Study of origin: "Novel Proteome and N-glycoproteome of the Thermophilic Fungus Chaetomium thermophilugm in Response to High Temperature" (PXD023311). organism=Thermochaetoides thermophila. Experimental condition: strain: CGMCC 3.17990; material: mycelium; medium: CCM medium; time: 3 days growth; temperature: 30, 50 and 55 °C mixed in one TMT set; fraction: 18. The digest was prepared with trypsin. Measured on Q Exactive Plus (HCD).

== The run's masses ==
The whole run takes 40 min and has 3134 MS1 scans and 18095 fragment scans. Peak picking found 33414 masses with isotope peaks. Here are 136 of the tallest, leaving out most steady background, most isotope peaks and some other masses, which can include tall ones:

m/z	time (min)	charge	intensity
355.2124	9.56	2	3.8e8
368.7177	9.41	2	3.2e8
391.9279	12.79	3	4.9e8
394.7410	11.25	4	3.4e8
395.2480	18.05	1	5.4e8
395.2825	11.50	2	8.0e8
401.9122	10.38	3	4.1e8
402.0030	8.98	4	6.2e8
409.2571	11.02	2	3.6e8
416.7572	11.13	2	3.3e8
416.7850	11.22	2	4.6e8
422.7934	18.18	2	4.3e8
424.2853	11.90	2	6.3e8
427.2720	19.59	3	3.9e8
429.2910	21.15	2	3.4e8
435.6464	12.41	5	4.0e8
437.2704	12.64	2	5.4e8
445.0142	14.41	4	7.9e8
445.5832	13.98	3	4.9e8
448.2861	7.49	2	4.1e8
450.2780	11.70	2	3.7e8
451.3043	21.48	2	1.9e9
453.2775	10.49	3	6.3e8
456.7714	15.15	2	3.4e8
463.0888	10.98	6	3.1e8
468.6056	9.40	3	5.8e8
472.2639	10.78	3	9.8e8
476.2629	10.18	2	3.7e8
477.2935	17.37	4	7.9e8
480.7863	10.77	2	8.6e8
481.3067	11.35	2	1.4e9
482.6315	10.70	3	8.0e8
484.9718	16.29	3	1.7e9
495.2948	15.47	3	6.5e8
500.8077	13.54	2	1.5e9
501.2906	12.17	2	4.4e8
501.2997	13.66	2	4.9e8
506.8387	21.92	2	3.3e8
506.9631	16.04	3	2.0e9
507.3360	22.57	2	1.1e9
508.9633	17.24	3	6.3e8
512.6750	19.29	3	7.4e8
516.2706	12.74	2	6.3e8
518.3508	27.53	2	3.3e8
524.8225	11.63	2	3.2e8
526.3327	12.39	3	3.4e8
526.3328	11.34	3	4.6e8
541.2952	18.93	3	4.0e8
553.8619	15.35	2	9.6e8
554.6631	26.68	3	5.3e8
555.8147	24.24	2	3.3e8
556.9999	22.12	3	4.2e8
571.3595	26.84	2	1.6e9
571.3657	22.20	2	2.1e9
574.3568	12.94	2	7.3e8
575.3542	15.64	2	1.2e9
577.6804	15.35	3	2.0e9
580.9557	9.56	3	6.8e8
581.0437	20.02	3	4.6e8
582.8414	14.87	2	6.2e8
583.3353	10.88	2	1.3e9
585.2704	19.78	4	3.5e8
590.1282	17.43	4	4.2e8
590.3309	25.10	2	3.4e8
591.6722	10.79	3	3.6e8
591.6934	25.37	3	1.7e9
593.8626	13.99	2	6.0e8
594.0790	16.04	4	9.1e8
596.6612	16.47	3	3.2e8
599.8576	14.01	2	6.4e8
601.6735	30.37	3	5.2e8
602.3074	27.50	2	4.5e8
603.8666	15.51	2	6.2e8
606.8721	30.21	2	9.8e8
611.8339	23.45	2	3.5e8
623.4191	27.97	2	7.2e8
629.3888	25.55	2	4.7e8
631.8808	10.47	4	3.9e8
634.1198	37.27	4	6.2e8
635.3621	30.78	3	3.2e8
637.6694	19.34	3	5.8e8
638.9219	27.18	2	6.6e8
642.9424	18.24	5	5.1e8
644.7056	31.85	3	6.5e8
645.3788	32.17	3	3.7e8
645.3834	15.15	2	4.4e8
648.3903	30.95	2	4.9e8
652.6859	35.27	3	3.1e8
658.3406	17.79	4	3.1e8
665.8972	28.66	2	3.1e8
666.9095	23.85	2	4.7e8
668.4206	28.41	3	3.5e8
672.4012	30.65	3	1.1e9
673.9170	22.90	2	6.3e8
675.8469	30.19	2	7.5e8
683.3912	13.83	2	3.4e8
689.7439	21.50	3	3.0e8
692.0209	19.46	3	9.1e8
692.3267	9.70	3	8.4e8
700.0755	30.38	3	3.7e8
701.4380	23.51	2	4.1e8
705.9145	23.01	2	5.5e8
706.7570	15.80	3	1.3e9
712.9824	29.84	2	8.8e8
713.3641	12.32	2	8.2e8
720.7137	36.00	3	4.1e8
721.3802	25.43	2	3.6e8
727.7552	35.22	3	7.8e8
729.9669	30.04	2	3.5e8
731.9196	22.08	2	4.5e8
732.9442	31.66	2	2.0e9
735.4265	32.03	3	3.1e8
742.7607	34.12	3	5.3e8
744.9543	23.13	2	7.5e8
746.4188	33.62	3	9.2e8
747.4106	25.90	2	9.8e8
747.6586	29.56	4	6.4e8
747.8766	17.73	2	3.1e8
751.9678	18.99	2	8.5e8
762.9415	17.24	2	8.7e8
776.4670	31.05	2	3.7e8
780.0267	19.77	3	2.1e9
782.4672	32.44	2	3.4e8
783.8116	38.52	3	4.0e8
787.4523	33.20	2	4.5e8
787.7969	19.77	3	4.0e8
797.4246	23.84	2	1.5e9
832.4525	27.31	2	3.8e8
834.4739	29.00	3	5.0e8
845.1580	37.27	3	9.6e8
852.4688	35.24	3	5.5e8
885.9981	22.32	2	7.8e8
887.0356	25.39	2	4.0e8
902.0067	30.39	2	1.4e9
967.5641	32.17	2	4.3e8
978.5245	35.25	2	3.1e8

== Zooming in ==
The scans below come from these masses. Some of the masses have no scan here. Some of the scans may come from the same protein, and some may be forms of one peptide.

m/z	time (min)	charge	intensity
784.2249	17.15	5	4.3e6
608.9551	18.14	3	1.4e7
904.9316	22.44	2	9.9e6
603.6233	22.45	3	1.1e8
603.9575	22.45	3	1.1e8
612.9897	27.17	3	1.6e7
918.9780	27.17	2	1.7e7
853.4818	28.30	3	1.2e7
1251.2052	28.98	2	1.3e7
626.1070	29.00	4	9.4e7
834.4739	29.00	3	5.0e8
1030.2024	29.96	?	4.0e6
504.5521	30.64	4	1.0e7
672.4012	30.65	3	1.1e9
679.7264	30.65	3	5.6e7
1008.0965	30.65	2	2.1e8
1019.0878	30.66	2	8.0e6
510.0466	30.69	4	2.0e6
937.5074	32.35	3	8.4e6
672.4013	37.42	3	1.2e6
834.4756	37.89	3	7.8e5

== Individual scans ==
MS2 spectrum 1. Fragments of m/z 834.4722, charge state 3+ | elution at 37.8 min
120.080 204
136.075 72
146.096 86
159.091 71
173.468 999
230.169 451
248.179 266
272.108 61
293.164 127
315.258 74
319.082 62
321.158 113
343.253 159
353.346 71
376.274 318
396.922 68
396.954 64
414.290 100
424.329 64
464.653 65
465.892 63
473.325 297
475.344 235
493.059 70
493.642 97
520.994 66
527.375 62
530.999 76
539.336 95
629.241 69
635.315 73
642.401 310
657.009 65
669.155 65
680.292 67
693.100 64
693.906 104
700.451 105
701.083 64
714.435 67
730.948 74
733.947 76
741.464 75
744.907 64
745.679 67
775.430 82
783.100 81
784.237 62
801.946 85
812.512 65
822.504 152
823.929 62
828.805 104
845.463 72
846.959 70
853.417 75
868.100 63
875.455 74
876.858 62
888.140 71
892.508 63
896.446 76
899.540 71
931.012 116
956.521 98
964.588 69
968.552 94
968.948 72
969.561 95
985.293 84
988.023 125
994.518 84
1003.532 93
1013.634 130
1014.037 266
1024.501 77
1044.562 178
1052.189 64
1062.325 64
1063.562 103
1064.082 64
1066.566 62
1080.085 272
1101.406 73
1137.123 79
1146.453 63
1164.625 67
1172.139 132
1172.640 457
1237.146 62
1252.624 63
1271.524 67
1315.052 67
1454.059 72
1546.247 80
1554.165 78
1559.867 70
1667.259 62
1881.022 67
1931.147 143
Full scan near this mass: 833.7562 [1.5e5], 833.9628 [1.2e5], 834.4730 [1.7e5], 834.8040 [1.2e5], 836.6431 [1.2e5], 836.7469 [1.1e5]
Top candidate: (+229.16)-IALDVASSEFYK(+229.16)EDVK(+229.16)
Confidence in the match: high, 99%
From: Enolase (CTHT_0067300, G0SGR6, Chaetomium thermophilum)
What each peak is: {"230.169": "whole tag", "376.274": "y(1)", "642.401": "b(4)", "1080.085": "y(15)^2", "1014.037": "b(14)^2", "475.344": "y(2)", "120.080": "Imm-F", "1044.562": "y(14)^2", "343.253": "b(1)", "988.023": "y(13)^2", "693.906": "y(7)^2", "828.805": "p-NH3^3", "1063.562": "b(15)^2", "414.290": "b(2)", "956.521": "b(13)^2", "969.561": "b(8)-H2O M+1", "968.552": "b(8)-H2O", "801.946": "y(9)^2", "741.464": "b(5)", "315.258": "a(1)", "845.463": "y(10)^2", "136.075": "Imm-Y", "899.540": "b(7)", "812.512": "b(6)", "527.375": "b(3)"}

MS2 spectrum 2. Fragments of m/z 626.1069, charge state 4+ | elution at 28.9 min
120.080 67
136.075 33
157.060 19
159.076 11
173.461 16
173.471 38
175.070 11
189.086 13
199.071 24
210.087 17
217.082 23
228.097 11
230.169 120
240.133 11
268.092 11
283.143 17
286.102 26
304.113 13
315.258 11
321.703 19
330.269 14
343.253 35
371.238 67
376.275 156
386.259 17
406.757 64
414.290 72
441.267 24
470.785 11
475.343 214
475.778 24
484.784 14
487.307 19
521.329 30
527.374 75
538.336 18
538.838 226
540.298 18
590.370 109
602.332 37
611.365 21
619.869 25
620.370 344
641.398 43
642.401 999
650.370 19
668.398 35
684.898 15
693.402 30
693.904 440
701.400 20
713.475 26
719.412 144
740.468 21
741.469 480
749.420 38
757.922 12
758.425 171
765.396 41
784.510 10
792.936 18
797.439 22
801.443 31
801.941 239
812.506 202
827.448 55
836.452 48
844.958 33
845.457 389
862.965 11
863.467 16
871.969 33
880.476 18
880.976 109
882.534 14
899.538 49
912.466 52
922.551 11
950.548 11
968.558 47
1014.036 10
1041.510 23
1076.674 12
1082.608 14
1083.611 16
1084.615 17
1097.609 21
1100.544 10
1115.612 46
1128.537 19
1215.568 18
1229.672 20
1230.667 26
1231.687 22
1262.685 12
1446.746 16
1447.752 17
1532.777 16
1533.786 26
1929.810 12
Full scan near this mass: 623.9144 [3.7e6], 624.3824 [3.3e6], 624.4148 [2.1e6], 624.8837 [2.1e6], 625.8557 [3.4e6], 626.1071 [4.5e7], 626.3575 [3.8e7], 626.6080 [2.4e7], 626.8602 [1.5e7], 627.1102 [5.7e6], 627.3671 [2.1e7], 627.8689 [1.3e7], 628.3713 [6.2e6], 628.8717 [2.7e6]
Same neutral mass as scan 1, at another charge, but 9 min earlier. The peaks in common include that scan's b(6), b(7), b(14)^2, y(1), y(2), y(7)^2, y(9)^2 and y(10)^2.
Top candidate: (+229.16)-IALDVASSEFYK(+229.16)EDVK(+229.16)
Confidence in the match: high, 99%
From: Enolase (CTHT_0067300, G0SGR6, Chaetomium thermophilum)
What each peak is: {"642.401": "b(4)", "741.469": "b(5)", "693.904": "y(7)^2", "845.457": "y(10)^2", "620.370": "y(6)^2", "801.941": "y(9)^2", "538.838": "y(5)^2", "475.343": "y(2)", "812.506": "b(6)", "758.425": "y(8)^2", "376.275": "y(1)", "719.412": "y(4)", "230.169": "whole tag", "590.370": "y(3)", "880.976": "y(11)^2", "527.374": "b(3)", "414.290": "b(2)", "120.080": "Imm-F", "899.538": "b(7)", "836.452": "y(10)-H2O^2", "968.558": "b(8)-H2O", "1115.612": "b(9)", "765.396": "YK(+229.16)ED internal", "749.420": "y(8)-H2O^2", "602.332": "K(+229.16)ED internal", "668.398": "FYK(+229.16) internal", "343.253": "b(1)", "871.969": "y(11)-H2O^2", "136.075": "Imm-Y", "521.329": "YK(+229.16) internal", "286.102": "SSE-H2O internal", "713.475": "a(5)", "199.071": "SE-H2O internal", "217.082": "SE internal", "797.439": "EFYK(+229.16) internal", "611.365": "y(6)-H2O^2", "1097.609": "b(9)-H2O", "701.400": "y(4)-H2O", "157.060": "SS-H2O internal", "650.370": "YK(+229.16)E internal", "487.307": "K(+229.16)E internal", "792.936": "y(9)-H2O^2", "684.898": "y(7)-H2O^2", "304.113": "SSE internal", "189.086": "SE-CO internal", "1262.685": "b(10)", "1076.674": "y(5)", "315.258": "a(1)", "159.076": "AS internal", "175.070": "SS internal", "1014.036": "b(14)^2", "784.510": "a(6)"}

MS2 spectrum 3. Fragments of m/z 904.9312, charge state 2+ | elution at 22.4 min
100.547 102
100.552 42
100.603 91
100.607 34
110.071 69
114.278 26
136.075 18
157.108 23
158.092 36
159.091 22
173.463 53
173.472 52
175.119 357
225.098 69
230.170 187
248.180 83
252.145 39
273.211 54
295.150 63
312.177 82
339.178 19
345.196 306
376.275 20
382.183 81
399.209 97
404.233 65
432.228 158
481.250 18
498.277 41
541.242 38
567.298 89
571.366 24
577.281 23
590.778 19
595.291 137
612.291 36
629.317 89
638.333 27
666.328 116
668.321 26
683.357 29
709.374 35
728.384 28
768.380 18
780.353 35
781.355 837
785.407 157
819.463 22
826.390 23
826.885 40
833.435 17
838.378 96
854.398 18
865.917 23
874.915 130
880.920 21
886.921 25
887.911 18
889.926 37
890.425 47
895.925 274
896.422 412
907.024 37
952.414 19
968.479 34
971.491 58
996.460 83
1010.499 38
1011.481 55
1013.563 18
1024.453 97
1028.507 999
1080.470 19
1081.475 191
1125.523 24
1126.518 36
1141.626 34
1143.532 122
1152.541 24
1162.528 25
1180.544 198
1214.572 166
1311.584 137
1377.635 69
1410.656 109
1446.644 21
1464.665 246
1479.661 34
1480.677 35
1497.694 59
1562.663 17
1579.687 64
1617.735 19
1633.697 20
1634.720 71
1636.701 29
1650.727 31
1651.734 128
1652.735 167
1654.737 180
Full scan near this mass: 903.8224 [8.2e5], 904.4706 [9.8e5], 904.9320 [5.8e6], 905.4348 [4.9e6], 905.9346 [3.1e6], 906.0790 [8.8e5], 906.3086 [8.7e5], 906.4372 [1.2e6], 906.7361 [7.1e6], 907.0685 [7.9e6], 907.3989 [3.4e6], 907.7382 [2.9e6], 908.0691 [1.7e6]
Top candidate: (+229.16)-DSYADGWGVMVSHR
Confidence in the match: high, 99%
From: Enolase (CTHT_0067300, G0SGR6, Chaetomium thermophilum)
What each peak is: {"1028.507": "y(9)", "781.355": "b(5)", "896.422": "p-NH3^2", "175.119": "y(1)", "345.196": "b(1)", "895.925": "p-H2O^2", "1464.665": "y(13)", "1180.544": "b(9)", "1081.475": "b(8)", "230.170": "whole tag", "1214.572": "y(11)", "432.228": "b(2)", "785.407": "y(7)", "595.291": "b(3)", "1311.584": "b(10)", "1143.532": "y(10)", "666.328": "b(4)", "1410.656": "b(11)", "1024.453": "b(7)", "399.209": "y(3)", "838.378": "b(6)", "629.317": "y(5)", "567.298": "a(3)", "996.460": "a(7)", "312.177": "y(2)", "382.183": "y(3)-NH3", "225.098": "SH internal", "1377.635": "y(12)", "110.071": "Imm-H", "404.233": "a(2)", "295.150": "y(2)-NH3", "1497.694": "b(12)", "971.491": "y(8)", "1011.481": "y(9)-NH3", "498.277": "y(4)", "1010.499": "y(9)-H2O", "158.092": "y(1)-NH3", "612.291": "y(5)-NH3", "1126.518": "y(10)-NH3", "728.384": "y(6)", "638.333": "a(4)", "1162.528": "b(9)-H2O", "1125.523": "y(10)-H2O", "577.281": "b(3)-H2O", "157.108": "y(1)-H2O", "159.091": "Imm-W", "1446.644": "y(13)-H2O", "481.250": "y(4)-NH3", "768.380": "y(7)-NH3", "136.075": "Imm-Y"}

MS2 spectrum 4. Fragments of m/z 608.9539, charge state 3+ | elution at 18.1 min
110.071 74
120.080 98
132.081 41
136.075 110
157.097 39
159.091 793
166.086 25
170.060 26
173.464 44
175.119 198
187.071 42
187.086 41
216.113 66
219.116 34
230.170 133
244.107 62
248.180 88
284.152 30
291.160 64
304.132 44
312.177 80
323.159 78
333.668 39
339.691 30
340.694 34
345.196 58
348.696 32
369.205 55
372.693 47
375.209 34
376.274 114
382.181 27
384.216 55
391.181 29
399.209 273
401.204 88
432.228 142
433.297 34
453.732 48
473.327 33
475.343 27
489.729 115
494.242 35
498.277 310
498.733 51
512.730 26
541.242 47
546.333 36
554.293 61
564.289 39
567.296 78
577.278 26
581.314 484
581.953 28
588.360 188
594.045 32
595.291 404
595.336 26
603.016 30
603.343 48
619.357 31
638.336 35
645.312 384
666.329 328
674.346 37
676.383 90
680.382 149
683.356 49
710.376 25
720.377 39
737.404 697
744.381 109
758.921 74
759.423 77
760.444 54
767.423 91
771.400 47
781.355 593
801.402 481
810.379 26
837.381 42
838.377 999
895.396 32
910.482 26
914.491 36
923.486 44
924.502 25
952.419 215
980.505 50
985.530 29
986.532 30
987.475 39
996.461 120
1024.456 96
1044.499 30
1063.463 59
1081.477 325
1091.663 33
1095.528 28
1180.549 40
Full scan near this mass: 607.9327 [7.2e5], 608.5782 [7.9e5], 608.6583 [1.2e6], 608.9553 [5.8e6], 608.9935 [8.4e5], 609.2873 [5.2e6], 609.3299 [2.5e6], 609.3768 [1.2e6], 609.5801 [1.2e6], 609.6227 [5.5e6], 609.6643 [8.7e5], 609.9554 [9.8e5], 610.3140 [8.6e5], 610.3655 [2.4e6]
Against scan 3, this peptide measures about 15.99 Da heavier. The peaks in common include scan 3's b(6), b(7), b(8), b(9), y(1), y(2), y(3) and y(4). Shifted by that mass: that scan's y(5) to 645.312, y(6) to 744.381, y(7) to 801.402, y(8) to 987.475, y(9) to 1044.499.
Top candidate: (+229.16)-DSYADGWGVM(+15.99)VSHR
Confidence in the match: high, 99%
From: Enolase (CTHT_0067300, G0SGR6, Chaetomium thermophilum)
What each peak is: {"838.377": "b(6)", "159.091": "Imm-W", "737.404": "y(7)-CH4SO", "781.355": "b(5)", "581.314": "y(5)-CH4SO", "801.402": "y(7)", "595.291": "b(3)", "645.312": "y(5)", "666.329": "b(4)", "1081.477": "b(8)", "498.277": "y(4)", "399.209": "y(3)", "175.119": "y(1)", "680.382": "y(6)-CH4SO", "432.228": "b(2)", "230.170": "whole tag", "996.461": "a(7)", "136.075": "Imm-Y", "744.381": "y(6)", "1024.456": "b(7)", "401.204": "y(7)^2", "312.177": "y(2)", "323.159": "y(5)^2", "567.296": "a(3)", "110.071": "Imm-H", "216.113": "GW-CO internal", "291.160": "y(5)-CH4SO^2", "244.107": "GW internal", "1063.463": "b(8)-H2O", "345.196": "b(1)", "369.205": "y(7)-CH4SO^2", "980.505": "y(9)-CH4SO", "372.693": "y(6)^2", "304.132": "GVM(+15.99) internal", "923.486": "y(8)-CH4SO", "187.071": "AD internal", "1180.549": "b(9)", "157.097": "GV internal", "987.475": "y(8)", "638.336": "a(4)", "494.242": "y(8)^2", "340.694": "y(6)-CH4SO^2", "1044.499": "y(9)", "1095.528": "y(10)-CH4SO", "382.181": "y(3)-NH3", "810.379": "a(6)", "577.278": "b(3)-H2O"}
Probable second peptide in the scan: (+229.16)-HIDTAFAYGNEK(+229.16), charge 3, m/z 608.66; its peaks: y(1) 376.274, b(3) 595.336, y(3) 619.357, y(4) 676.383, b(5) 767.423, y(6) 910.482, b(6) 914.491, b(7) 985.530

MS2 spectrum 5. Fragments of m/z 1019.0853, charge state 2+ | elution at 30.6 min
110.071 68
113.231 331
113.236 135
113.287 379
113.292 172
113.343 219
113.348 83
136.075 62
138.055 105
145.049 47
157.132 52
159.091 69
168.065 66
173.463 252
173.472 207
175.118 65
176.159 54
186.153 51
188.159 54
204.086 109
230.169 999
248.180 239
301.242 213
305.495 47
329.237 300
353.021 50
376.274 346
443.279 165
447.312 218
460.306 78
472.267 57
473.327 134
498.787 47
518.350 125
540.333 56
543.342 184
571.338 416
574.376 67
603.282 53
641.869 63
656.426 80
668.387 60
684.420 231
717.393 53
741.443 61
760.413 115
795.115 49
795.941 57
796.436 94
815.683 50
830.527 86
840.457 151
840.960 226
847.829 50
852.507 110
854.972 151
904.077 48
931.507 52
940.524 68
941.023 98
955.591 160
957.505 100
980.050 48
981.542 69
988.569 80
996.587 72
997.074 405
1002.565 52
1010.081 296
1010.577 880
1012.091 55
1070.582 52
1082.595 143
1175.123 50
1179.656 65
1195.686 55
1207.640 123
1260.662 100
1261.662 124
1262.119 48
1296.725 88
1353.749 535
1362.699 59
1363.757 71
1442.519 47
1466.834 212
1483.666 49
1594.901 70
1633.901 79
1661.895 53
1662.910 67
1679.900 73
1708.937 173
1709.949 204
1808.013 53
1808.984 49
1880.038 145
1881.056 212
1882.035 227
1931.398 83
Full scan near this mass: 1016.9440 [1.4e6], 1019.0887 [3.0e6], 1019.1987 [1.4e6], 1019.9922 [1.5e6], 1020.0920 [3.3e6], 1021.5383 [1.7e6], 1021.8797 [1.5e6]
Top candidate: (+229.16)-VNQIGTLTEAIQAAK(+229.16) plus a sodium ion in place of a proton (+21.982 Da), site not determined
Confidence in the match: fairly high, 90%
From: Enolase (CTHT_0067300, G0SGR6, Chaetomium thermophilum)
What each peak is: {"230.169": "whole tag", "1010.577": "p-NH3^2", "1353.749": "y(11)", "571.338": "b(3)", "376.274": "y(1)", "329.237": "b(1)", "1010.081": "p-H2O^2", "684.420": "b(4)", "447.312": "y(2)", "301.242": "a(1)", "1466.834": "y(12)", "1709.949": "y(14) M+1", "543.342": "a(3)", "1708.937": "y(14)", "443.279": "b(2)", "854.972": "y(14)^2", "1082.595": "y(8)", "518.350": "y(3)", "1261.662": "b(10)-NH3", "1207.640": "b(9)", "1260.662": "b(10)-H2O", "1296.725": "y(10)", "830.527": "y(6)", "656.426": "a(4)", "1633.901": "a(14)", "1594.901": "y(13)", "981.542": "y(7)", "1662.910": "b(14) M+1", "1179.656": "a(9)", "741.443": "b(5)", "1195.686": "y(9)", "1661.895": "b(14)"}

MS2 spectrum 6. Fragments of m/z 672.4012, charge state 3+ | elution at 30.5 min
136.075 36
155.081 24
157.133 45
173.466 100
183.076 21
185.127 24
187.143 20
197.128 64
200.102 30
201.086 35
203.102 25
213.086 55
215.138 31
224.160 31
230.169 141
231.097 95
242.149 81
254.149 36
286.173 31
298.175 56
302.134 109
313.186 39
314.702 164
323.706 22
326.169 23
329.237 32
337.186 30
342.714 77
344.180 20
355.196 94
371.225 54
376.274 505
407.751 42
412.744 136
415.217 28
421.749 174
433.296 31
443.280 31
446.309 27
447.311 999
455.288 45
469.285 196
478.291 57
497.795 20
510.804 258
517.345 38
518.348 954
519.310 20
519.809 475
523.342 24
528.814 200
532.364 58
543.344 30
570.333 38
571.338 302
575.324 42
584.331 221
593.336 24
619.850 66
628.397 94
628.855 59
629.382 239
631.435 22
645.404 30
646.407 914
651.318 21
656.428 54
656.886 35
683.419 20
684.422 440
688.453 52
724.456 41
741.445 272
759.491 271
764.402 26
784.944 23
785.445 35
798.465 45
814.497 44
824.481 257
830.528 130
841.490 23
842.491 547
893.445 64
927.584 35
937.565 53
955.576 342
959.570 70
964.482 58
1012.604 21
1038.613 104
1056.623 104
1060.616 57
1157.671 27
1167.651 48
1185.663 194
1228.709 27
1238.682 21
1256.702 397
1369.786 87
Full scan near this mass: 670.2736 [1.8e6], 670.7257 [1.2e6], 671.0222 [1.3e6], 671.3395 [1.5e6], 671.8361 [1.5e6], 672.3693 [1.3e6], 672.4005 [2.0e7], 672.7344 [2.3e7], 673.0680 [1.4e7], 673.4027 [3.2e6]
Compared with scan 5, the neutral mass is about 21.97 Da lighter. Shared peaks include scan 5's b(2), b(3), b(4), b(5), y(1), y(2), y(3) and y(6). Shifted by that mass: that scan's b(9) to 1185.663, y(7) to 959.570, y(8) to 1060.616.
Top candidate: (+229.16)-VNQIGTLTEAIQAAK(+229.16)
Confidence in the match: high, 99%
From: Enolase (CTHT_0067300, G0SGR6, Chaetomium thermophilum)
What each peak is: {"447.311": "y(2)", "518.348": "y(3)", "646.407": "y(4)", "842.491": "b(6)", "376.274": "y(1)", "684.422": "b(4)", "1256.702": "b(10)", "955.576": "b(7)", "571.338": "b(3)", "741.445": "b(5)", "759.491": "y(5)", "824.481": "b(6)-H2O", "629.382": "y(4)-NH3", "1185.663": "b(9)", "230.169": "whole tag", "830.528": "y(6)", "302.134": "TEA internal", "1038.613": "b(8)-H2O", "1056.623": "b(8)", "231.097": "TE internal", "628.397": "y(4)-H2O", "1369.786": "b(11)", "242.149": "QI internal", "959.570": "y(7)", "197.128": "TL-H2O internal", "1060.616": "y(8)", "213.086": "TE-H2O internal", "656.428": "a(4)", "937.565": "b(7)-H2O", "1167.651": "b(9)-H2O", "157.133": "AI-CO internal", "814.497": "a(6)", "313.186": "AIQ internal", "201.086": "EA internal", "927.584": "a(7)", "329.237": "b(1)", "224.160": "y(2)^2", "215.138": "TL internal", "443.280": "b(2)", "543.344": "a(3)", "200.102": "QA internal", "415.217": "LTEA internal", "1228.709": "a(10)", "1157.671": "a(9)", "203.102": "TE-CO internal", "185.127": "AI internal", "326.169": "LTE-H2O internal", "323.706": "y(4)^2", "183.076": "EA-H2O internal", "1238.682": "b(10)-H2O", "344.180": "LTE internal", "187.143": "TL-CO internal"}

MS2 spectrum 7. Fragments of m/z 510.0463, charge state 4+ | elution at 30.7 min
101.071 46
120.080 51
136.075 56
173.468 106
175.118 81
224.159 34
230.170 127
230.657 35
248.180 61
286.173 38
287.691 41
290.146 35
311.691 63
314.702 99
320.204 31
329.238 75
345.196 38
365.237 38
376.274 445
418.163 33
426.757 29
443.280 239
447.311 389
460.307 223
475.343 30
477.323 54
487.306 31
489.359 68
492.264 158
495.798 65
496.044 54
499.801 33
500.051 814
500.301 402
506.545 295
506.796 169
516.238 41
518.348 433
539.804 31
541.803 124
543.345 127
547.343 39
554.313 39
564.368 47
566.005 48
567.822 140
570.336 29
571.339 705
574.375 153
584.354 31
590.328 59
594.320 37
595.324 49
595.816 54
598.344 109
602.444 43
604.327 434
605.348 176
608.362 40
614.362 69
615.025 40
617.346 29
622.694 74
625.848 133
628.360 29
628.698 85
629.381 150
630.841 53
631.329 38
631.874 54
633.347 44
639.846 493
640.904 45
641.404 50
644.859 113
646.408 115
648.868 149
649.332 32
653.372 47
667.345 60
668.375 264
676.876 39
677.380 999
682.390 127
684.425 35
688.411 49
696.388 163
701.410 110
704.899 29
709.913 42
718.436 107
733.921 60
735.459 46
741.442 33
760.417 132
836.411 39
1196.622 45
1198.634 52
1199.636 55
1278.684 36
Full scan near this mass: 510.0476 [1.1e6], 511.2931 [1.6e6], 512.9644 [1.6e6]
The same neutral mass as scan 5, at another charge and at about the same time. Recurring here: scan 5's b(1), b(2), b(3), b(4), b(5), y(1), y(2) and y(3).
Top candidate: (+229.16)-VNQIGTLTEAIQAAK(+229.16) and a sodium ion in place of a proton (+21.982 Da), position not fixed by the fragments
Confidence in the match: fairly high, 90%
From: Enolase (CTHT_0067300, G0SGR6, Chaetomium thermophilum)
What each peak is: {"677.380": "y(11)^2", "571.339": "b(3)", "376.274": "y(1)", "518.348": "y(3)", "447.311": "y(2)", "668.375": "y(11)-H2O^2", "443.280": "b(2)", "629.381": "y(4)-NH3", "648.868": "y(10)^2", "543.345": "a(3)", "230.170": "whole tag", "541.803": "y(8)^2", "646.408": "y(4)", "598.344": "y(9)^2", "329.238": "b(1)", "733.921": "y(12)^2", "101.071": "Imm-Q", "554.313": "b(3)-NH3", "1278.684": "b(10)", "684.425": "b(4)", "224.159": "y(2)^2", "741.442": "b(5)"}

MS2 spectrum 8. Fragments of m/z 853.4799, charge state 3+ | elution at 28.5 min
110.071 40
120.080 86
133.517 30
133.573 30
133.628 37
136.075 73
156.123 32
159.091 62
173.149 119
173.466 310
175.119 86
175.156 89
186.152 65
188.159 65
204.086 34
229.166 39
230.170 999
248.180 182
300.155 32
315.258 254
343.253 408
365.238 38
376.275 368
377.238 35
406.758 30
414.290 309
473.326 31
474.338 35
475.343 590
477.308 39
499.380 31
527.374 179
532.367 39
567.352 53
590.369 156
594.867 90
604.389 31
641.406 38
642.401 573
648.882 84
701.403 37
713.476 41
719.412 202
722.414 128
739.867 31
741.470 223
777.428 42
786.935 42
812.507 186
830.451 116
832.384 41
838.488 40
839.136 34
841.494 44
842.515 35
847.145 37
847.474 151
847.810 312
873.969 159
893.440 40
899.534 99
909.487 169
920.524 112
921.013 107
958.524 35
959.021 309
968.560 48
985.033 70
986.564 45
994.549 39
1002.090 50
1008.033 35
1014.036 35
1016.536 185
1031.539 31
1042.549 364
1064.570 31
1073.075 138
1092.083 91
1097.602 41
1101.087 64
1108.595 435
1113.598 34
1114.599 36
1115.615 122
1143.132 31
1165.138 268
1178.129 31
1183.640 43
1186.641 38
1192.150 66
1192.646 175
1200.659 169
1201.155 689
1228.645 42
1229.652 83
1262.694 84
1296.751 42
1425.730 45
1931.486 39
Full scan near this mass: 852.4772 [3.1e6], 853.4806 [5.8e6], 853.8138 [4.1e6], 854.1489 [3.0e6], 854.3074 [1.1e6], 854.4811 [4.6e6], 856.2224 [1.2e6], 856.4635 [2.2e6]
Top candidate: not identified

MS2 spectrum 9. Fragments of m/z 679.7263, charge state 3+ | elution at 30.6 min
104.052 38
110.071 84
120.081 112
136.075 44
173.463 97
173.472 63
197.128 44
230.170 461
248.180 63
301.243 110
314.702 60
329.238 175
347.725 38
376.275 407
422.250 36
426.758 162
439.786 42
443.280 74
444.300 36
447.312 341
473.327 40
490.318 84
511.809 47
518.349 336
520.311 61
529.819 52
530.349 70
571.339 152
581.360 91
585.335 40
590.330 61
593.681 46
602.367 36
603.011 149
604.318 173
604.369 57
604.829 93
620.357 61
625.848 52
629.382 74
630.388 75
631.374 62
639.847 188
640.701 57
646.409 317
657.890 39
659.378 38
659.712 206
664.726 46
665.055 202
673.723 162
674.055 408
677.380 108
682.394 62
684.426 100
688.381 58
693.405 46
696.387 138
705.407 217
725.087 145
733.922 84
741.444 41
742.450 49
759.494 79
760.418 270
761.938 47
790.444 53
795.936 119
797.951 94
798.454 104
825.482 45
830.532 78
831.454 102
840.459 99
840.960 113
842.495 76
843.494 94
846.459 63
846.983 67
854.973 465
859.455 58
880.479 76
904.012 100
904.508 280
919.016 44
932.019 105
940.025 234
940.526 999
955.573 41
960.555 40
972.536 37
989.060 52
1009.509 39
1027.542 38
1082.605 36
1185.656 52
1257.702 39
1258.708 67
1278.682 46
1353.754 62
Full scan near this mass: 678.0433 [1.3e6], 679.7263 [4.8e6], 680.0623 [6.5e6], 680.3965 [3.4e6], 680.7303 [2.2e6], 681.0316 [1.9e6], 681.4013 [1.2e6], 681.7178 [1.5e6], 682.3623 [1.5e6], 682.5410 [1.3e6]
Same neutral mass as scan 7, at another charge and at about the same time. Shared peaks include that scan's b(5), b(10), y(1), y(2), y(3), y(4), y(11)^2 and y(12)^2.
Top candidate: (+229.16)-VNQIGTLTEAIQAAK(+229.16) and a sodium ion in place of a proton (+21.982 Da), position not fixed by the fragments
Confidence in the match: fairly high, 90%
From: Enolase (CTHT_0067300, G0SGR6, Chaetomium thermophilum)
What each peak is: {"854.973": "y(14)^2", "230.170": "whole tag", "674.055": "p-NH3^3", "376.275": "y(1)", "447.312": "y(2)", "518.349": "y(3)", "646.409": "y(4)", "329.238": "b(1)", "673.723": "p-H2O^3", "571.339": "b(3)", "301.243": "a(1)", "677.380": "y(11)^2", "798.454": "y(13)^2 M+1", "684.426": "b(4)", "797.951": "y(13)^2", "733.922": "y(12)^2", "759.494": "y(5)", "830.532": "y(6)", "842.495": "b(6)", "443.280": "b(2)", "629.382": "y(4)-NH3", "846.459": "y(14)-NH3^2", "1353.754": "y(11)", "1278.682": "b(10)", "955.573": "b(7)", "741.444": "b(5)", "1082.605": "y(8)"}

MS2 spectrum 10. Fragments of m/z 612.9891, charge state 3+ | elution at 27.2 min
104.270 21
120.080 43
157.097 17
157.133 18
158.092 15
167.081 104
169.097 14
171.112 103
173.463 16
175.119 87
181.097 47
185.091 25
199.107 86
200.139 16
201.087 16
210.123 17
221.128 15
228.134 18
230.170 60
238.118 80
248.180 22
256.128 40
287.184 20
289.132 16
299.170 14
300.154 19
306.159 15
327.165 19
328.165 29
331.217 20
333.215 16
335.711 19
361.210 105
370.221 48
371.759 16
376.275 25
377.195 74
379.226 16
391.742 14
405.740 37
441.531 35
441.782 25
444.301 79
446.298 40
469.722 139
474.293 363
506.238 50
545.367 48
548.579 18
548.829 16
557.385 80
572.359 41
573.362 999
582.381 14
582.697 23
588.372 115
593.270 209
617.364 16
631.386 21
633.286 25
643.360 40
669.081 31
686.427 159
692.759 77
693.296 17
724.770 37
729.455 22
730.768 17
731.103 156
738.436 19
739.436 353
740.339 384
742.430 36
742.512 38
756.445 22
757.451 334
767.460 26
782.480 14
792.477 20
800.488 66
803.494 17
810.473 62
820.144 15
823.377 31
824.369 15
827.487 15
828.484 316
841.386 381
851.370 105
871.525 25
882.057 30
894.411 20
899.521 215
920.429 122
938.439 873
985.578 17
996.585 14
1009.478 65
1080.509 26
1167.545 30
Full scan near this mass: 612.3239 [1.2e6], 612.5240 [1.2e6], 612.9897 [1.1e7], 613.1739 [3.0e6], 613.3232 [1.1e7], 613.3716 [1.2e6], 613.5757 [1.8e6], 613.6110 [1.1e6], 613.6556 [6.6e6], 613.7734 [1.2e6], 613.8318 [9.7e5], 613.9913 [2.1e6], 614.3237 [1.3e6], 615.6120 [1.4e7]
Top candidate: (+229.16)-MIVPSAAPTFSEAMR
Confidence in the match: high, 99%
From: Enolase (CTHT_0067300, G0SGR6, Chaetomium thermophilum)
What each peak is: {"573.362": "b(3)", "938.439": "y(8)", "740.339": "y(6)", "841.386": "y(7)", "474.293": "b(2)", "739.436": "b(5)-H2O", "757.451": "b(5)", "828.484": "b(6)", "899.521": "b(7)", "593.270": "y(5)", "469.722": "y(8)^2", "920.429": "y(8)-H2O", "361.210": "b(1)", "167.081": "PS-H2O internal", "171.112": "PT-CO internal", "175.119": "y(1)", "199.107": "PT internal", "238.118": "PSA-H2O internal", "377.195": "y(3)", "800.488": "a(6)", "1009.478": "y(9)", "810.473": "b(6)-H2O", "230.170": "whole tag", "506.238": "y(4)", "545.367": "a(3)", "181.097": "PT-H2O internal", "120.080": "Imm-F", "446.298": "a(2)", "256.128": "PSA internal", "823.377": "y(7)-H2O", "1167.545": "y(11)", "1080.509": "y(10)", "185.091": "PS internal", "633.286": "PTFSEA internal", "871.525": "a(7)", "729.455": "a(5)", "327.165": "PSAA internal", "157.097": "PS-CO internal", "289.132": "y(2)-NH3", "201.087": "EA internal", "333.215": "a(1)", "306.159": "y(2)", "158.092": "y(1)-NH3", "169.097": "AP internal"}

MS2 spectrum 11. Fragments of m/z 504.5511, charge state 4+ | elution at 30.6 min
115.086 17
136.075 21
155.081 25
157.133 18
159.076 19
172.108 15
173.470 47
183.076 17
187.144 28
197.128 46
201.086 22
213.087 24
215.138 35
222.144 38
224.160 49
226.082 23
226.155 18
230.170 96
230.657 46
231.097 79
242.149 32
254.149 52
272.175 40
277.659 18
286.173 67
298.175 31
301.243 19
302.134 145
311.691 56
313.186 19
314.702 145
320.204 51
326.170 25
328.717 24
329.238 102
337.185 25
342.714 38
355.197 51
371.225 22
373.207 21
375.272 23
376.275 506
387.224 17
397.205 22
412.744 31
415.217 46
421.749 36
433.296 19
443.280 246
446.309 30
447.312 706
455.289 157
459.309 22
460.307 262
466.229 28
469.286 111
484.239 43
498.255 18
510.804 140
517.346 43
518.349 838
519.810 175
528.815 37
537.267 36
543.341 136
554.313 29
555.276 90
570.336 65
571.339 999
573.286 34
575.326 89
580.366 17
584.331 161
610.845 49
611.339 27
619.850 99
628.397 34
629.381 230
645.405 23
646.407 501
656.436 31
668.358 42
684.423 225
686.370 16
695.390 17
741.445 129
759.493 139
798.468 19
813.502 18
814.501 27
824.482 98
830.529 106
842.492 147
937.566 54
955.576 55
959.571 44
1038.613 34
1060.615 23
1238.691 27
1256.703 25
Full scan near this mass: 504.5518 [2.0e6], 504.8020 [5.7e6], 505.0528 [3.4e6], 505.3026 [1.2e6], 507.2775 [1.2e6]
The same neutral mass as scan 6, at another charge and at about the same time. The peaks in common include that scan's y(2), y(2)^2, y(3), y(4), y(5), y(6), y(7) and y(8).
Top candidate: (+229.16)-VNQIGTLTEAIQAAK(+229.16)
Confidence in the match: high, 99%
From: Enolase (CTHT_0067300, G0SGR6, Chaetomium thermophilum)
What each peak is: {"571.339": "b(3)", "518.349": "y(3)", "447.312": "y(2)", "376.275": "y(1)", "646.407": "y(4)", "443.280": "b(2)", "629.381": "y(4)-NH3", "684.423": "b(4)", "842.492": "b(6)", "302.134": "TEA internal", "759.493": "y(5)", "543.341": "a(3)", "741.445": "b(5)", "830.529": "y(6)", "329.238": "b(1)", "824.482": "b(6)-H2O", "230.170": "whole tag", "231.097": "TE internal", "955.576": "b(7)", "937.566": "b(7)-H2O", "224.160": "y(2)^2", "197.128": "TL-H2O internal", "415.217": "LTEA internal", "959.571": "y(7)", "215.138": "TL internal", "628.397": "y(4)-H2O", "1038.613": "b(8)-H2O", "242.149": "QI internal", "554.313": "b(3)-NH3", "187.144": "TL-CO internal", "1238.691": "b(10)-H2O", "814.501": "a(6)", "1256.703": "b(10)", "213.087": "TE-H2O internal", "1060.615": "y(8)", "201.086": "EA internal", "373.207": "GTLT internal", "159.076": "GT internal", "301.243": "a(1)", "313.186": "AIQ internal", "813.502": "y(6)-NH3", "183.076": "EA-H2O internal"}

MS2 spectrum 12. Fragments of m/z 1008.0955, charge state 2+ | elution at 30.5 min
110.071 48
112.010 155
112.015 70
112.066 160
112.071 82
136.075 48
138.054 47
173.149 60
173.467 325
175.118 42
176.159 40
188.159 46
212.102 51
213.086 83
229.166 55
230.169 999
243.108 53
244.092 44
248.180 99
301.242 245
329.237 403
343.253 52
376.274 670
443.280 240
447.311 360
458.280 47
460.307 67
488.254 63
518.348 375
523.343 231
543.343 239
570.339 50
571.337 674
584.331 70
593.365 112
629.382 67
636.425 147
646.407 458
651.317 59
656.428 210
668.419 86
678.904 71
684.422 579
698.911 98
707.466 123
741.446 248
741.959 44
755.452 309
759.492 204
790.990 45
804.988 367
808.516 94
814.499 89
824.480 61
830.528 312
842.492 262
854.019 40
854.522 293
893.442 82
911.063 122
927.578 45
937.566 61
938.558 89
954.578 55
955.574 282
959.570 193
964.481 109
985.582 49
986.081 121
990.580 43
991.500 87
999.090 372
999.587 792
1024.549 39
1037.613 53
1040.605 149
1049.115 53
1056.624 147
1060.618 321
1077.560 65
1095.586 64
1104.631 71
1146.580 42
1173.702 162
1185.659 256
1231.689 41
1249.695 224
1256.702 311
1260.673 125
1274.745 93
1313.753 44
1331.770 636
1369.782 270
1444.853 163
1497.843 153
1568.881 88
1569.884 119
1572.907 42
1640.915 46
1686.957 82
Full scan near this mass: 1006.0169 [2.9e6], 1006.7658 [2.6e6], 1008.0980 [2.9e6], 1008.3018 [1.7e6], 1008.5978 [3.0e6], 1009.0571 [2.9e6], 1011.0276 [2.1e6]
The same neutral mass as scan 11, at another charge and at about the same time. Shared peaks include that scan's y(1), y(2), y(3), y(4), y(5), y(6), y(7) and y(8).
Top candidate: (+229.16)-VNQIGTLTEAIQAAK(+229.16)
Confidence in the match: high, 99%
From: Enolase (CTHT_0067300, G0SGR6, Chaetomium thermophilum)
What each peak is: {"230.169": "whole tag", "999.587": "p-NH3^2", "571.337": "b(3)", "376.274": "y(1)", "1331.770": "y(11)", "684.422": "b(4)", "646.407": "y(4)", "329.237": "b(1)", "518.348": "y(3)", "999.090": "p-H2O^2", "447.311": "y(2)", "1060.618": "y(8)", "830.528": "y(6)", "1256.702": "b(10)", "955.574": "b(7)", "1369.782": "b(11)", "842.492": "b(6)", "1185.659": "b(9)", "741.446": "b(5)", "301.242": "a(1)", "443.280": "b(2)", "543.343": "a(3)", "656.428": "a(4)", "759.492": "y(5)", "959.570": "y(7)", "1444.853": "y(12)", "1173.702": "y(9)", "1497.843": "b(12)", "1056.624": "b(8)", "1569.884": "b(13) M+1", "1274.745": "y(10)", "814.499": "a(6)", "1568.881": "b(13)", "1686.957": "y(14)", "629.382": "y(4)-NH3", "824.480": "b(6)-H2O", "937.566": "b(7)-H2O", "243.108": "NQ internal", "927.578": "a(7)", "1313.753": "y(11)-H2O", "1572.907": "y(13)"}

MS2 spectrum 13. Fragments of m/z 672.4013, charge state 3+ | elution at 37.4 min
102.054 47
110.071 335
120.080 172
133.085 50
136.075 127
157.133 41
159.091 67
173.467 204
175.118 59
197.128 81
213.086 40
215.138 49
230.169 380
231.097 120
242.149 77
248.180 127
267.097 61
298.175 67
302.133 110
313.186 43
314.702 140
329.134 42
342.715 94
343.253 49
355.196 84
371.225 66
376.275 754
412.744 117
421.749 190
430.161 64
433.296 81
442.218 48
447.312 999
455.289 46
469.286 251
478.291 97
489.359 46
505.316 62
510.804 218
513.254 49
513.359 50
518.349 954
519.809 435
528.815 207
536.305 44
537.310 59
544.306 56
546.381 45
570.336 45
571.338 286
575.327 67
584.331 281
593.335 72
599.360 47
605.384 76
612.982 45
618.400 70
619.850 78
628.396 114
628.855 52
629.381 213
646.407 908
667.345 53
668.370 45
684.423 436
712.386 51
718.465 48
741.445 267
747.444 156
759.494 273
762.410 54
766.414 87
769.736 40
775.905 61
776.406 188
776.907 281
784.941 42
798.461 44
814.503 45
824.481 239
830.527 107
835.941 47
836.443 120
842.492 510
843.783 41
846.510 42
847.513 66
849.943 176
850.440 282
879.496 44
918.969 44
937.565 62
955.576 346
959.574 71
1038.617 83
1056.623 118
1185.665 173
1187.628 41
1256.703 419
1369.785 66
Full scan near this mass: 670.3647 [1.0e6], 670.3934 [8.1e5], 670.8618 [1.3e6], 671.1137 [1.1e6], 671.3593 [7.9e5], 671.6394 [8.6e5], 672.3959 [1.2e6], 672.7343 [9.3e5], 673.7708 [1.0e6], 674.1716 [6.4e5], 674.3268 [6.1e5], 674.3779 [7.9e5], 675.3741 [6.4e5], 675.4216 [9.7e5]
The same precursor as scan 6, but 7 min later. Shared peaks include scan 6's b(11), y(1), y(2), y(3), y(4), y(5), y(6) and y(7).
Top candidate: (+229.16)-VNQIGTLTEAIQAAK(+229.16)
Confidence in the match: high, 99%
From: Enolase (CTHT_0067300, G0SGR6, Chaetomium thermophilum)
What each peak is: {"447.312": "y(2)", "518.349": "y(3)", "646.407": "y(4)", "376.275": "y(1)", "842.492": "b(6)", "684.423": "b(4)", "1256.703": "b(10)", "230.169": "whole tag", "955.576": "b(7)", "571.338": "b(3)", "759.494": "y(5)", "741.445": "b(5)", "824.481": "b(6)-H2O", "629.381": "y(4)-NH3", "1185.665": "b(9)", "231.097": "TE internal", "1056.623": "b(8)", "628.396": "y(4)-H2O", "302.133": "TEA internal", "830.527": "y(6)", "1038.617": "b(8)-H2O", "197.128": "TL-H2O internal", "242.149": "QI internal", "959.574": "y(7)", "1369.785": "b(11)", "937.565": "b(7)-H2O", "215.138": "TL internal", "102.054": "Imm-E", "313.186": "AIQ internal", "213.086": "TE-H2O internal"}

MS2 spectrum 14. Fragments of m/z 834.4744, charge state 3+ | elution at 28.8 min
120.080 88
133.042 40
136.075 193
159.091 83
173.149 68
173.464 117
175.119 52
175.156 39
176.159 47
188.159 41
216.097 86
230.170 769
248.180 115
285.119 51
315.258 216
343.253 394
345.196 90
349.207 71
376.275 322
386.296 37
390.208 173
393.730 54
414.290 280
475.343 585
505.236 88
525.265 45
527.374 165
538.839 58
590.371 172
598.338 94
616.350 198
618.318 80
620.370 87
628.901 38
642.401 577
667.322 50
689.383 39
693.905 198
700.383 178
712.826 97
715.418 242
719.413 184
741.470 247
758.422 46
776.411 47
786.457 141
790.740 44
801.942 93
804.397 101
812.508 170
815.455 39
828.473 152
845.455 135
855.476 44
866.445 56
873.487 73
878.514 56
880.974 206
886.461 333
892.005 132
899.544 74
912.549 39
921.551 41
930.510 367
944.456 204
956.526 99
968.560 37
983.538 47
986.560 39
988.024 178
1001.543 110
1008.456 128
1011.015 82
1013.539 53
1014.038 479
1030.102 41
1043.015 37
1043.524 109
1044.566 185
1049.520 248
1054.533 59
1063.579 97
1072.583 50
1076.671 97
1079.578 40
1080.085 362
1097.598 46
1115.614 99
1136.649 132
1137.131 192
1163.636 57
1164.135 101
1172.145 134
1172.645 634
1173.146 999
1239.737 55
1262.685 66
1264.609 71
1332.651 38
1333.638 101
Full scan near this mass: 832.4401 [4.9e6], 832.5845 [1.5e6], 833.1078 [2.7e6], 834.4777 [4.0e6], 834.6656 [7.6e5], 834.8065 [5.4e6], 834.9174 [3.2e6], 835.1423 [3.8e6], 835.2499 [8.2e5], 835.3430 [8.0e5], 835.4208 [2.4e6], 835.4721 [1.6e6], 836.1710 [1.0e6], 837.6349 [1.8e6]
Same neutral mass as scan 2, at another charge and at about the same time. Shared peaks include scan 2's y(5), y(5)^2, y(6)^2, y(7)^2, y(8)^2, y(9)^2, y(10)^2 and y(11)^2.
Top candidate: (+229.16)-IALDVASSEFYK(+229.16)EDVK(+229.16)
Confidence in the match: high, 99%
From: Enolase (CTHT_0067300, G0SGR6, Chaetomium thermophilum)
What each peak is: {"230.170": "whole tag", "475.343": "y(2)", "642.401": "b(4)", "1014.038": "b(14)^2", "343.253": "b(1)", "930.510": "y(12)^2", "1080.085": "y(15)^2", "376.275": "y(1)", "414.290": "b(2)", "741.470": "b(5)", "315.258": "a(1)", "880.974": "y(11)^2", "693.905": "y(7)^2", "136.075": "Imm-Y", "1044.566": "y(14)^2", "719.413": "y(4)", "988.024": "y(13)^2", "590.371": "y(3)", "812.508": "b(6)", "527.374": "b(3)", "828.473": "p-H2O^3", "845.455": "y(10)^2", "892.005": "b(12)^2", "956.526": "b(13)^2", "1115.614": "b(9)", "1076.671": "y(5)", "1063.579": "b(15)^2", "801.942": "y(9)^2", "120.080": "Imm-F", "620.370": "y(6)^2", "899.544": "b(7)", "1262.685": "b(10)", "538.839": "y(5)^2", "1239.737": "y(6)", "758.422": "y(8)^2", "1097.598": "b(9)-H2O", "968.560": "b(8)-H2O", "386.296": "a(2)"}

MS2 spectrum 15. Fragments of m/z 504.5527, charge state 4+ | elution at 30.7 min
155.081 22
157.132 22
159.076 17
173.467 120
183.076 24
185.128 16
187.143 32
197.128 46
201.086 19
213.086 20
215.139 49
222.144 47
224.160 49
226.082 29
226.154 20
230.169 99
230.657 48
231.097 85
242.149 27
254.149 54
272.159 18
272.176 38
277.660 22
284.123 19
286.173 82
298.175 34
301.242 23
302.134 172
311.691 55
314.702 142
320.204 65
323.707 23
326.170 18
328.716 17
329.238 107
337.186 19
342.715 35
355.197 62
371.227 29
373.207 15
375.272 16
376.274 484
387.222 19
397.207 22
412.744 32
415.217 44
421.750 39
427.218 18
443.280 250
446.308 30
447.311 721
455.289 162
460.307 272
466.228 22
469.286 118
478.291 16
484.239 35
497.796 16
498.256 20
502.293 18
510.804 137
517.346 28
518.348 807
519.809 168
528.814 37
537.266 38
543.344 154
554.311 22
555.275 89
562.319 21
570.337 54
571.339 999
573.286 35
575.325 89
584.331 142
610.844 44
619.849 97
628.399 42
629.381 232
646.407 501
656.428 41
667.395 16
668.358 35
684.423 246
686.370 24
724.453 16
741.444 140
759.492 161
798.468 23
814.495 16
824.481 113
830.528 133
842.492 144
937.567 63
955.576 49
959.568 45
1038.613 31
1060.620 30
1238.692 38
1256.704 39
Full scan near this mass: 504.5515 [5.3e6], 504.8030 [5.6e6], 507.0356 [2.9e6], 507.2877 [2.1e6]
The same neutral mass as scan 6, in a different charge state and at about the same time. Recurring here: that scan's y(2)^2, y(3), y(4), y(4)^2, y(5), y(6), y(7) and y(8).
Top candidate: (+229.16)-VNQIGTLTEAIQAAK(+229.16)
Confidence in the match: high, 99%
From: Enolase (CTHT_0067300, G0SGR6, Chaetomium thermophilum)
What each peak is: {"571.339": "b(3)", "518.348": "y(3)", "447.311": "y(2)", "646.407": "y(4)", "376.274": "y(1)", "443.280": "b(2)", "684.423": "b(4)", "629.381": "y(4)-NH3", "302.134": "TEA internal", "759.492": "y(5)", "543.344": "a(3)", "842.492": "b(6)", "741.444": "b(5)", "830.528": "y(6)", "824.481": "b(6)-H2O", "329.238": "b(1)", "230.169": "whole tag", "231.097": "TE internal", "937.567": "b(7)-H2O", "254.149": "IGT-H2O internal", "224.160": "y(2)^2", "955.576": "b(7)", "215.139": "TL internal", "197.128": "TL-H2O internal", "959.568": "y(7)", "415.217": "LTEA internal", "628.399": "y(4)-H2O", "656.428": "a(4)", "1256.704": "b(10)", "1238.692": "b(10)-H2O", "187.143": "TL-CO internal", "1038.613": "b(8)-H2O", "1060.620": "y(8)", "242.149": "QI internal", "183.076": "EA-H2O internal", "301.242": "a(1)", "323.707": "y(4)^2", "157.132": "AI-CO internal", "554.311": "b(3)-NH3", "213.086": "TE-H2O internal", "284.123": "TEA-H2O internal", "201.086": "EA internal", "272.159": "IGT internal", "159.076": "GT internal", "185.128": "AI internal", "667.395": "b(4)-NH3", "814.495": "a(6)", "373.207": "GTLT internal"}

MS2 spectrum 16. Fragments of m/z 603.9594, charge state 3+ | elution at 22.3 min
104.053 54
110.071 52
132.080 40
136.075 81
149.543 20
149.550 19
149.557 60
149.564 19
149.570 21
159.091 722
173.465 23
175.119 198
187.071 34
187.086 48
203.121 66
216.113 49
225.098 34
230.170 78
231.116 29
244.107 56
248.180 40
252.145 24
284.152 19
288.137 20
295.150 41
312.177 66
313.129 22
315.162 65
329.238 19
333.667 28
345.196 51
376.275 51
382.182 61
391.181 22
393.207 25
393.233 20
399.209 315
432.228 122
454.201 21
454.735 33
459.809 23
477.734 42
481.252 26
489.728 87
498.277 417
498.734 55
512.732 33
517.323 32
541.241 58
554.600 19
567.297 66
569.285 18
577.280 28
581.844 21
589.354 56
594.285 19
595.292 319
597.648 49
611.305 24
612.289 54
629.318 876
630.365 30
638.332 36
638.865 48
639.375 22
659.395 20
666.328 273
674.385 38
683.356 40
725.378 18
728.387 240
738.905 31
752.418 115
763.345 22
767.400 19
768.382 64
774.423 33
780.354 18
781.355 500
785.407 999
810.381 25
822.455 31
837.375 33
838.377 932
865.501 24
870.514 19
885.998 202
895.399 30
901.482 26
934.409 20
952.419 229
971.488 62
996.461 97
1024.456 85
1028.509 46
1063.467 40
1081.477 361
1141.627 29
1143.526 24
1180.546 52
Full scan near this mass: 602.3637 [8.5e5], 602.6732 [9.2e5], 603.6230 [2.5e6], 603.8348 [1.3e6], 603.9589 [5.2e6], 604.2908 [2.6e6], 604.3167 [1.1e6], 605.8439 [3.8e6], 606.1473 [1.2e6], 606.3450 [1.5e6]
Top candidate: (+229.16)-DSYADGWGVMVSHR selected as M+1
Confidence in the match: high, 99%
From: Enolase (CTHT_0067300, G0SGR6, Chaetomium thermophilum)
What each peak is: {"785.407": "y(7)", "838.377": "b(6)", "629.318": "y(5)", "159.091": "Imm-W", "781.355": "b(5)", "498.277": "y(4)", "1081.477": "b(8)", "595.292": "b(3)", "399.209": "y(3)", "666.328": "b(4)", "728.387": "y(6)", "175.119": "y(1)", "432.228": "b(2)", "996.461": "a(7)", "1024.456": "b(7)", "136.075": "Imm-Y", "230.170": "whole tag", "312.177": "y(2)", "567.297": "a(3)", "203.121": "VM-CO internal", "315.162": "y(5)^2", "768.382": "y(7)-NH3", "971.488": "y(8)", "382.182": "y(3)-NH3", "244.107": "GW internal", "612.289": "y(5)-NH3", "104.053": "Imm-M", "1180.546": "b(9)", "110.071": "Imm-H", "345.196": "b(1)", "216.113": "GW-CO internal", "1028.509": "y(9)", "477.734": "y(8)-NH3^2", "295.150": "y(2)-NH3", "1063.467": "b(8)-H2O", "638.332": "a(4)", "225.098": "SH internal", "187.071": "AD internal", "231.116": "VM internal", "577.280": "b(3)-H2O", "481.252": "y(4)-NH3", "393.207": "y(7)^2", "810.381": "a(6)", "1143.526": "y(10)", "611.305": "y(5)-H2O", "763.345": "b(5)-H2O", "288.137": "GVM internal", "767.400": "y(7)-H2O"}

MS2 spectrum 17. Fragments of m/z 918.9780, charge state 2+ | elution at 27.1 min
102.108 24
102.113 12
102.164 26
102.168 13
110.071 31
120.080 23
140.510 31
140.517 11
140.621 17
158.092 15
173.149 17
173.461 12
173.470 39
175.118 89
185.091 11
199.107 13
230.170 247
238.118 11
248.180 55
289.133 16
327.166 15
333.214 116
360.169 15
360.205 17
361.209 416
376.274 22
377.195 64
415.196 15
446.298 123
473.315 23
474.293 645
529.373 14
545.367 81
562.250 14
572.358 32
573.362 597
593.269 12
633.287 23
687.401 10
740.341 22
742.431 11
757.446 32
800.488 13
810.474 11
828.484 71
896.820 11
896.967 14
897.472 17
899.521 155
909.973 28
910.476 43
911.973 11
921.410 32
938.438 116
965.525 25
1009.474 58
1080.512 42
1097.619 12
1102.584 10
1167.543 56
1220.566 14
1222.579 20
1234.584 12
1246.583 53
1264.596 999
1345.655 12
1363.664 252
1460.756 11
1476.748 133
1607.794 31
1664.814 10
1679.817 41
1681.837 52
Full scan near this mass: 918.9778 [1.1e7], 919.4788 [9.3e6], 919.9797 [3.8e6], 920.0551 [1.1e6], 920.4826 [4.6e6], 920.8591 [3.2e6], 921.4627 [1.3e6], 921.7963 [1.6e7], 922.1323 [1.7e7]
Same neutral mass as scan 10, at another charge and at about the same time. Shared peaks include scan 10's y(1), y(3), y(5), y(6), y(8), y(9), y(10) and y(11).
Top candidate: (+229.16)-MIVPSAAPTFSEAMR
Confidence in the match: high, 99%
From: Enolase (CTHT_0067300, G0SGR6, Chaetomium thermophilum)
What each peak is: {"1264.596": "y(12)", "474.293": "b(2)", "573.362": "b(3)", "361.209": "b(1)", "1363.664": "y(13)", "230.170": "whole tag", "899.521": "b(7)", "1476.748": "y(14)", "446.298": "a(2)", "333.214": "a(1)", "938.438": "y(8)", "175.118": "y(1)", "545.367": "a(3)", "828.484": "b(6)", "377.195": "y(3)", "1009.474": "y(9)", "1167.543": "y(11)", "1246.583": "y(12)-H2O", "910.476": "p-H2O^2 M+1", "1080.512": "y(10)", "757.446": "b(5)", "921.410": "y(8)-NH3", "909.973": "p-H2O^2", "120.080": "Imm-F", "633.287": "PTFSEA internal", "740.341": "y(6)", "289.133": "y(2)-NH3", "158.092": "y(1)-NH3", "360.169": "y(3)-NH3", "327.166": "PSAA internal", "562.250": "PTFSE internal", "800.488": "a(6)", "199.107": "PT internal", "593.269": "y(5)", "1345.655": "y(13)-H2O", "1097.619": "b(9)", "1460.756": "b(12)", "185.091": "PS internal", "810.474": "b(6)-H2O"}

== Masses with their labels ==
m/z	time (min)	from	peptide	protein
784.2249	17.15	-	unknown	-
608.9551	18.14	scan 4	(+229.16)-DSYADGWGVM(+15.99)VSHR	Enolase (G0SGR6)
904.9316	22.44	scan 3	(+229.16)-DSYADGWGVMVSHR	Enolase (G0SGR6)
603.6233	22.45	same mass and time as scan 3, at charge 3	(+229.16)-DSYADGWGVMVSHR	Enolase (G0SGR6)
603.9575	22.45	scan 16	(+229.16)-DSYADGWGVMVSHR selected as M+1	Enolase (G0SGR6)
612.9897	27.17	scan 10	(+229.16)-MIVPSAAPTFSEAMR	Enolase (G0SGR6)
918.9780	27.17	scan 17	(+229.16)-MIVPSAAPTFSEAMR	Enolase (G0SGR6)
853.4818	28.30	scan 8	unknown	-
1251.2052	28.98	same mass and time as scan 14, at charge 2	(+229.16)-IALDVASSEFYK(+229.16)EDVK(+229.16)	Enolase (G0SGR6)
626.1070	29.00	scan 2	(+229.16)-IALDVASSEFYK(+229.16)EDVK(+229.16)	Enolase (G0SGR6)
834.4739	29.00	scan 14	(+229.16)-IALDVASSEFYK(+229.16)EDVK(+229.16)	Enolase (G0SGR6)
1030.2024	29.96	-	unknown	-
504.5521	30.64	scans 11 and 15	(+229.16)-VNQIGTLTEAIQAAK(+229.16)	Enolase (G0SGR6)
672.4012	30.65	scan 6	(+229.16)-VNQIGTLTEAIQAAK(+229.16)	Enolase (G0SGR6)
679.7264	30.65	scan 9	(+229.16)-VNQIGTLTEAIQAAK(+229.16), carrying a sodium ion in place of a proton (+21.982 Da) at an undetermined site	Enolase (G0SGR6)
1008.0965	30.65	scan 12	(+229.16)-VNQIGTLTEAIQAAK(+229.16)	Enolase (G0SGR6)
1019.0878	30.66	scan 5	(+229.16)-VNQIGTLTEAIQAAK(+229.16) + a sodium ion in place of a proton (+21.982 Da) (site open)	Enolase (G0SGR6)
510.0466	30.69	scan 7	(+229.16)-VNQIGTLTEAIQAAK(+229.16) plus a sodium ion in place of a proton (+21.982 Da), site not determined	Enolase (G0SGR6)
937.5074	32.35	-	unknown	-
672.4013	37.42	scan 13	(+229.16)-VNQIGTLTEAIQAAK(+229.16)	Enolase (G0SGR6)
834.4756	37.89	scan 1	(+229.16)-IALDVASSEFYK(+229.16)EDVK(+229.16)	Enolase (G0SGR6)

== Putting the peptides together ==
- Scans 1, 2, 3, 4, 5, 6, 7, 9, 10, 11, 12, 13, 14, 15, 16 and 17: 4 peptides of Enolase (CTHT_0067300, G0SGR6, Chaetomium thermophilum). These scans cover residues 170-184, 243-258 and 348-376 of its 438 residues.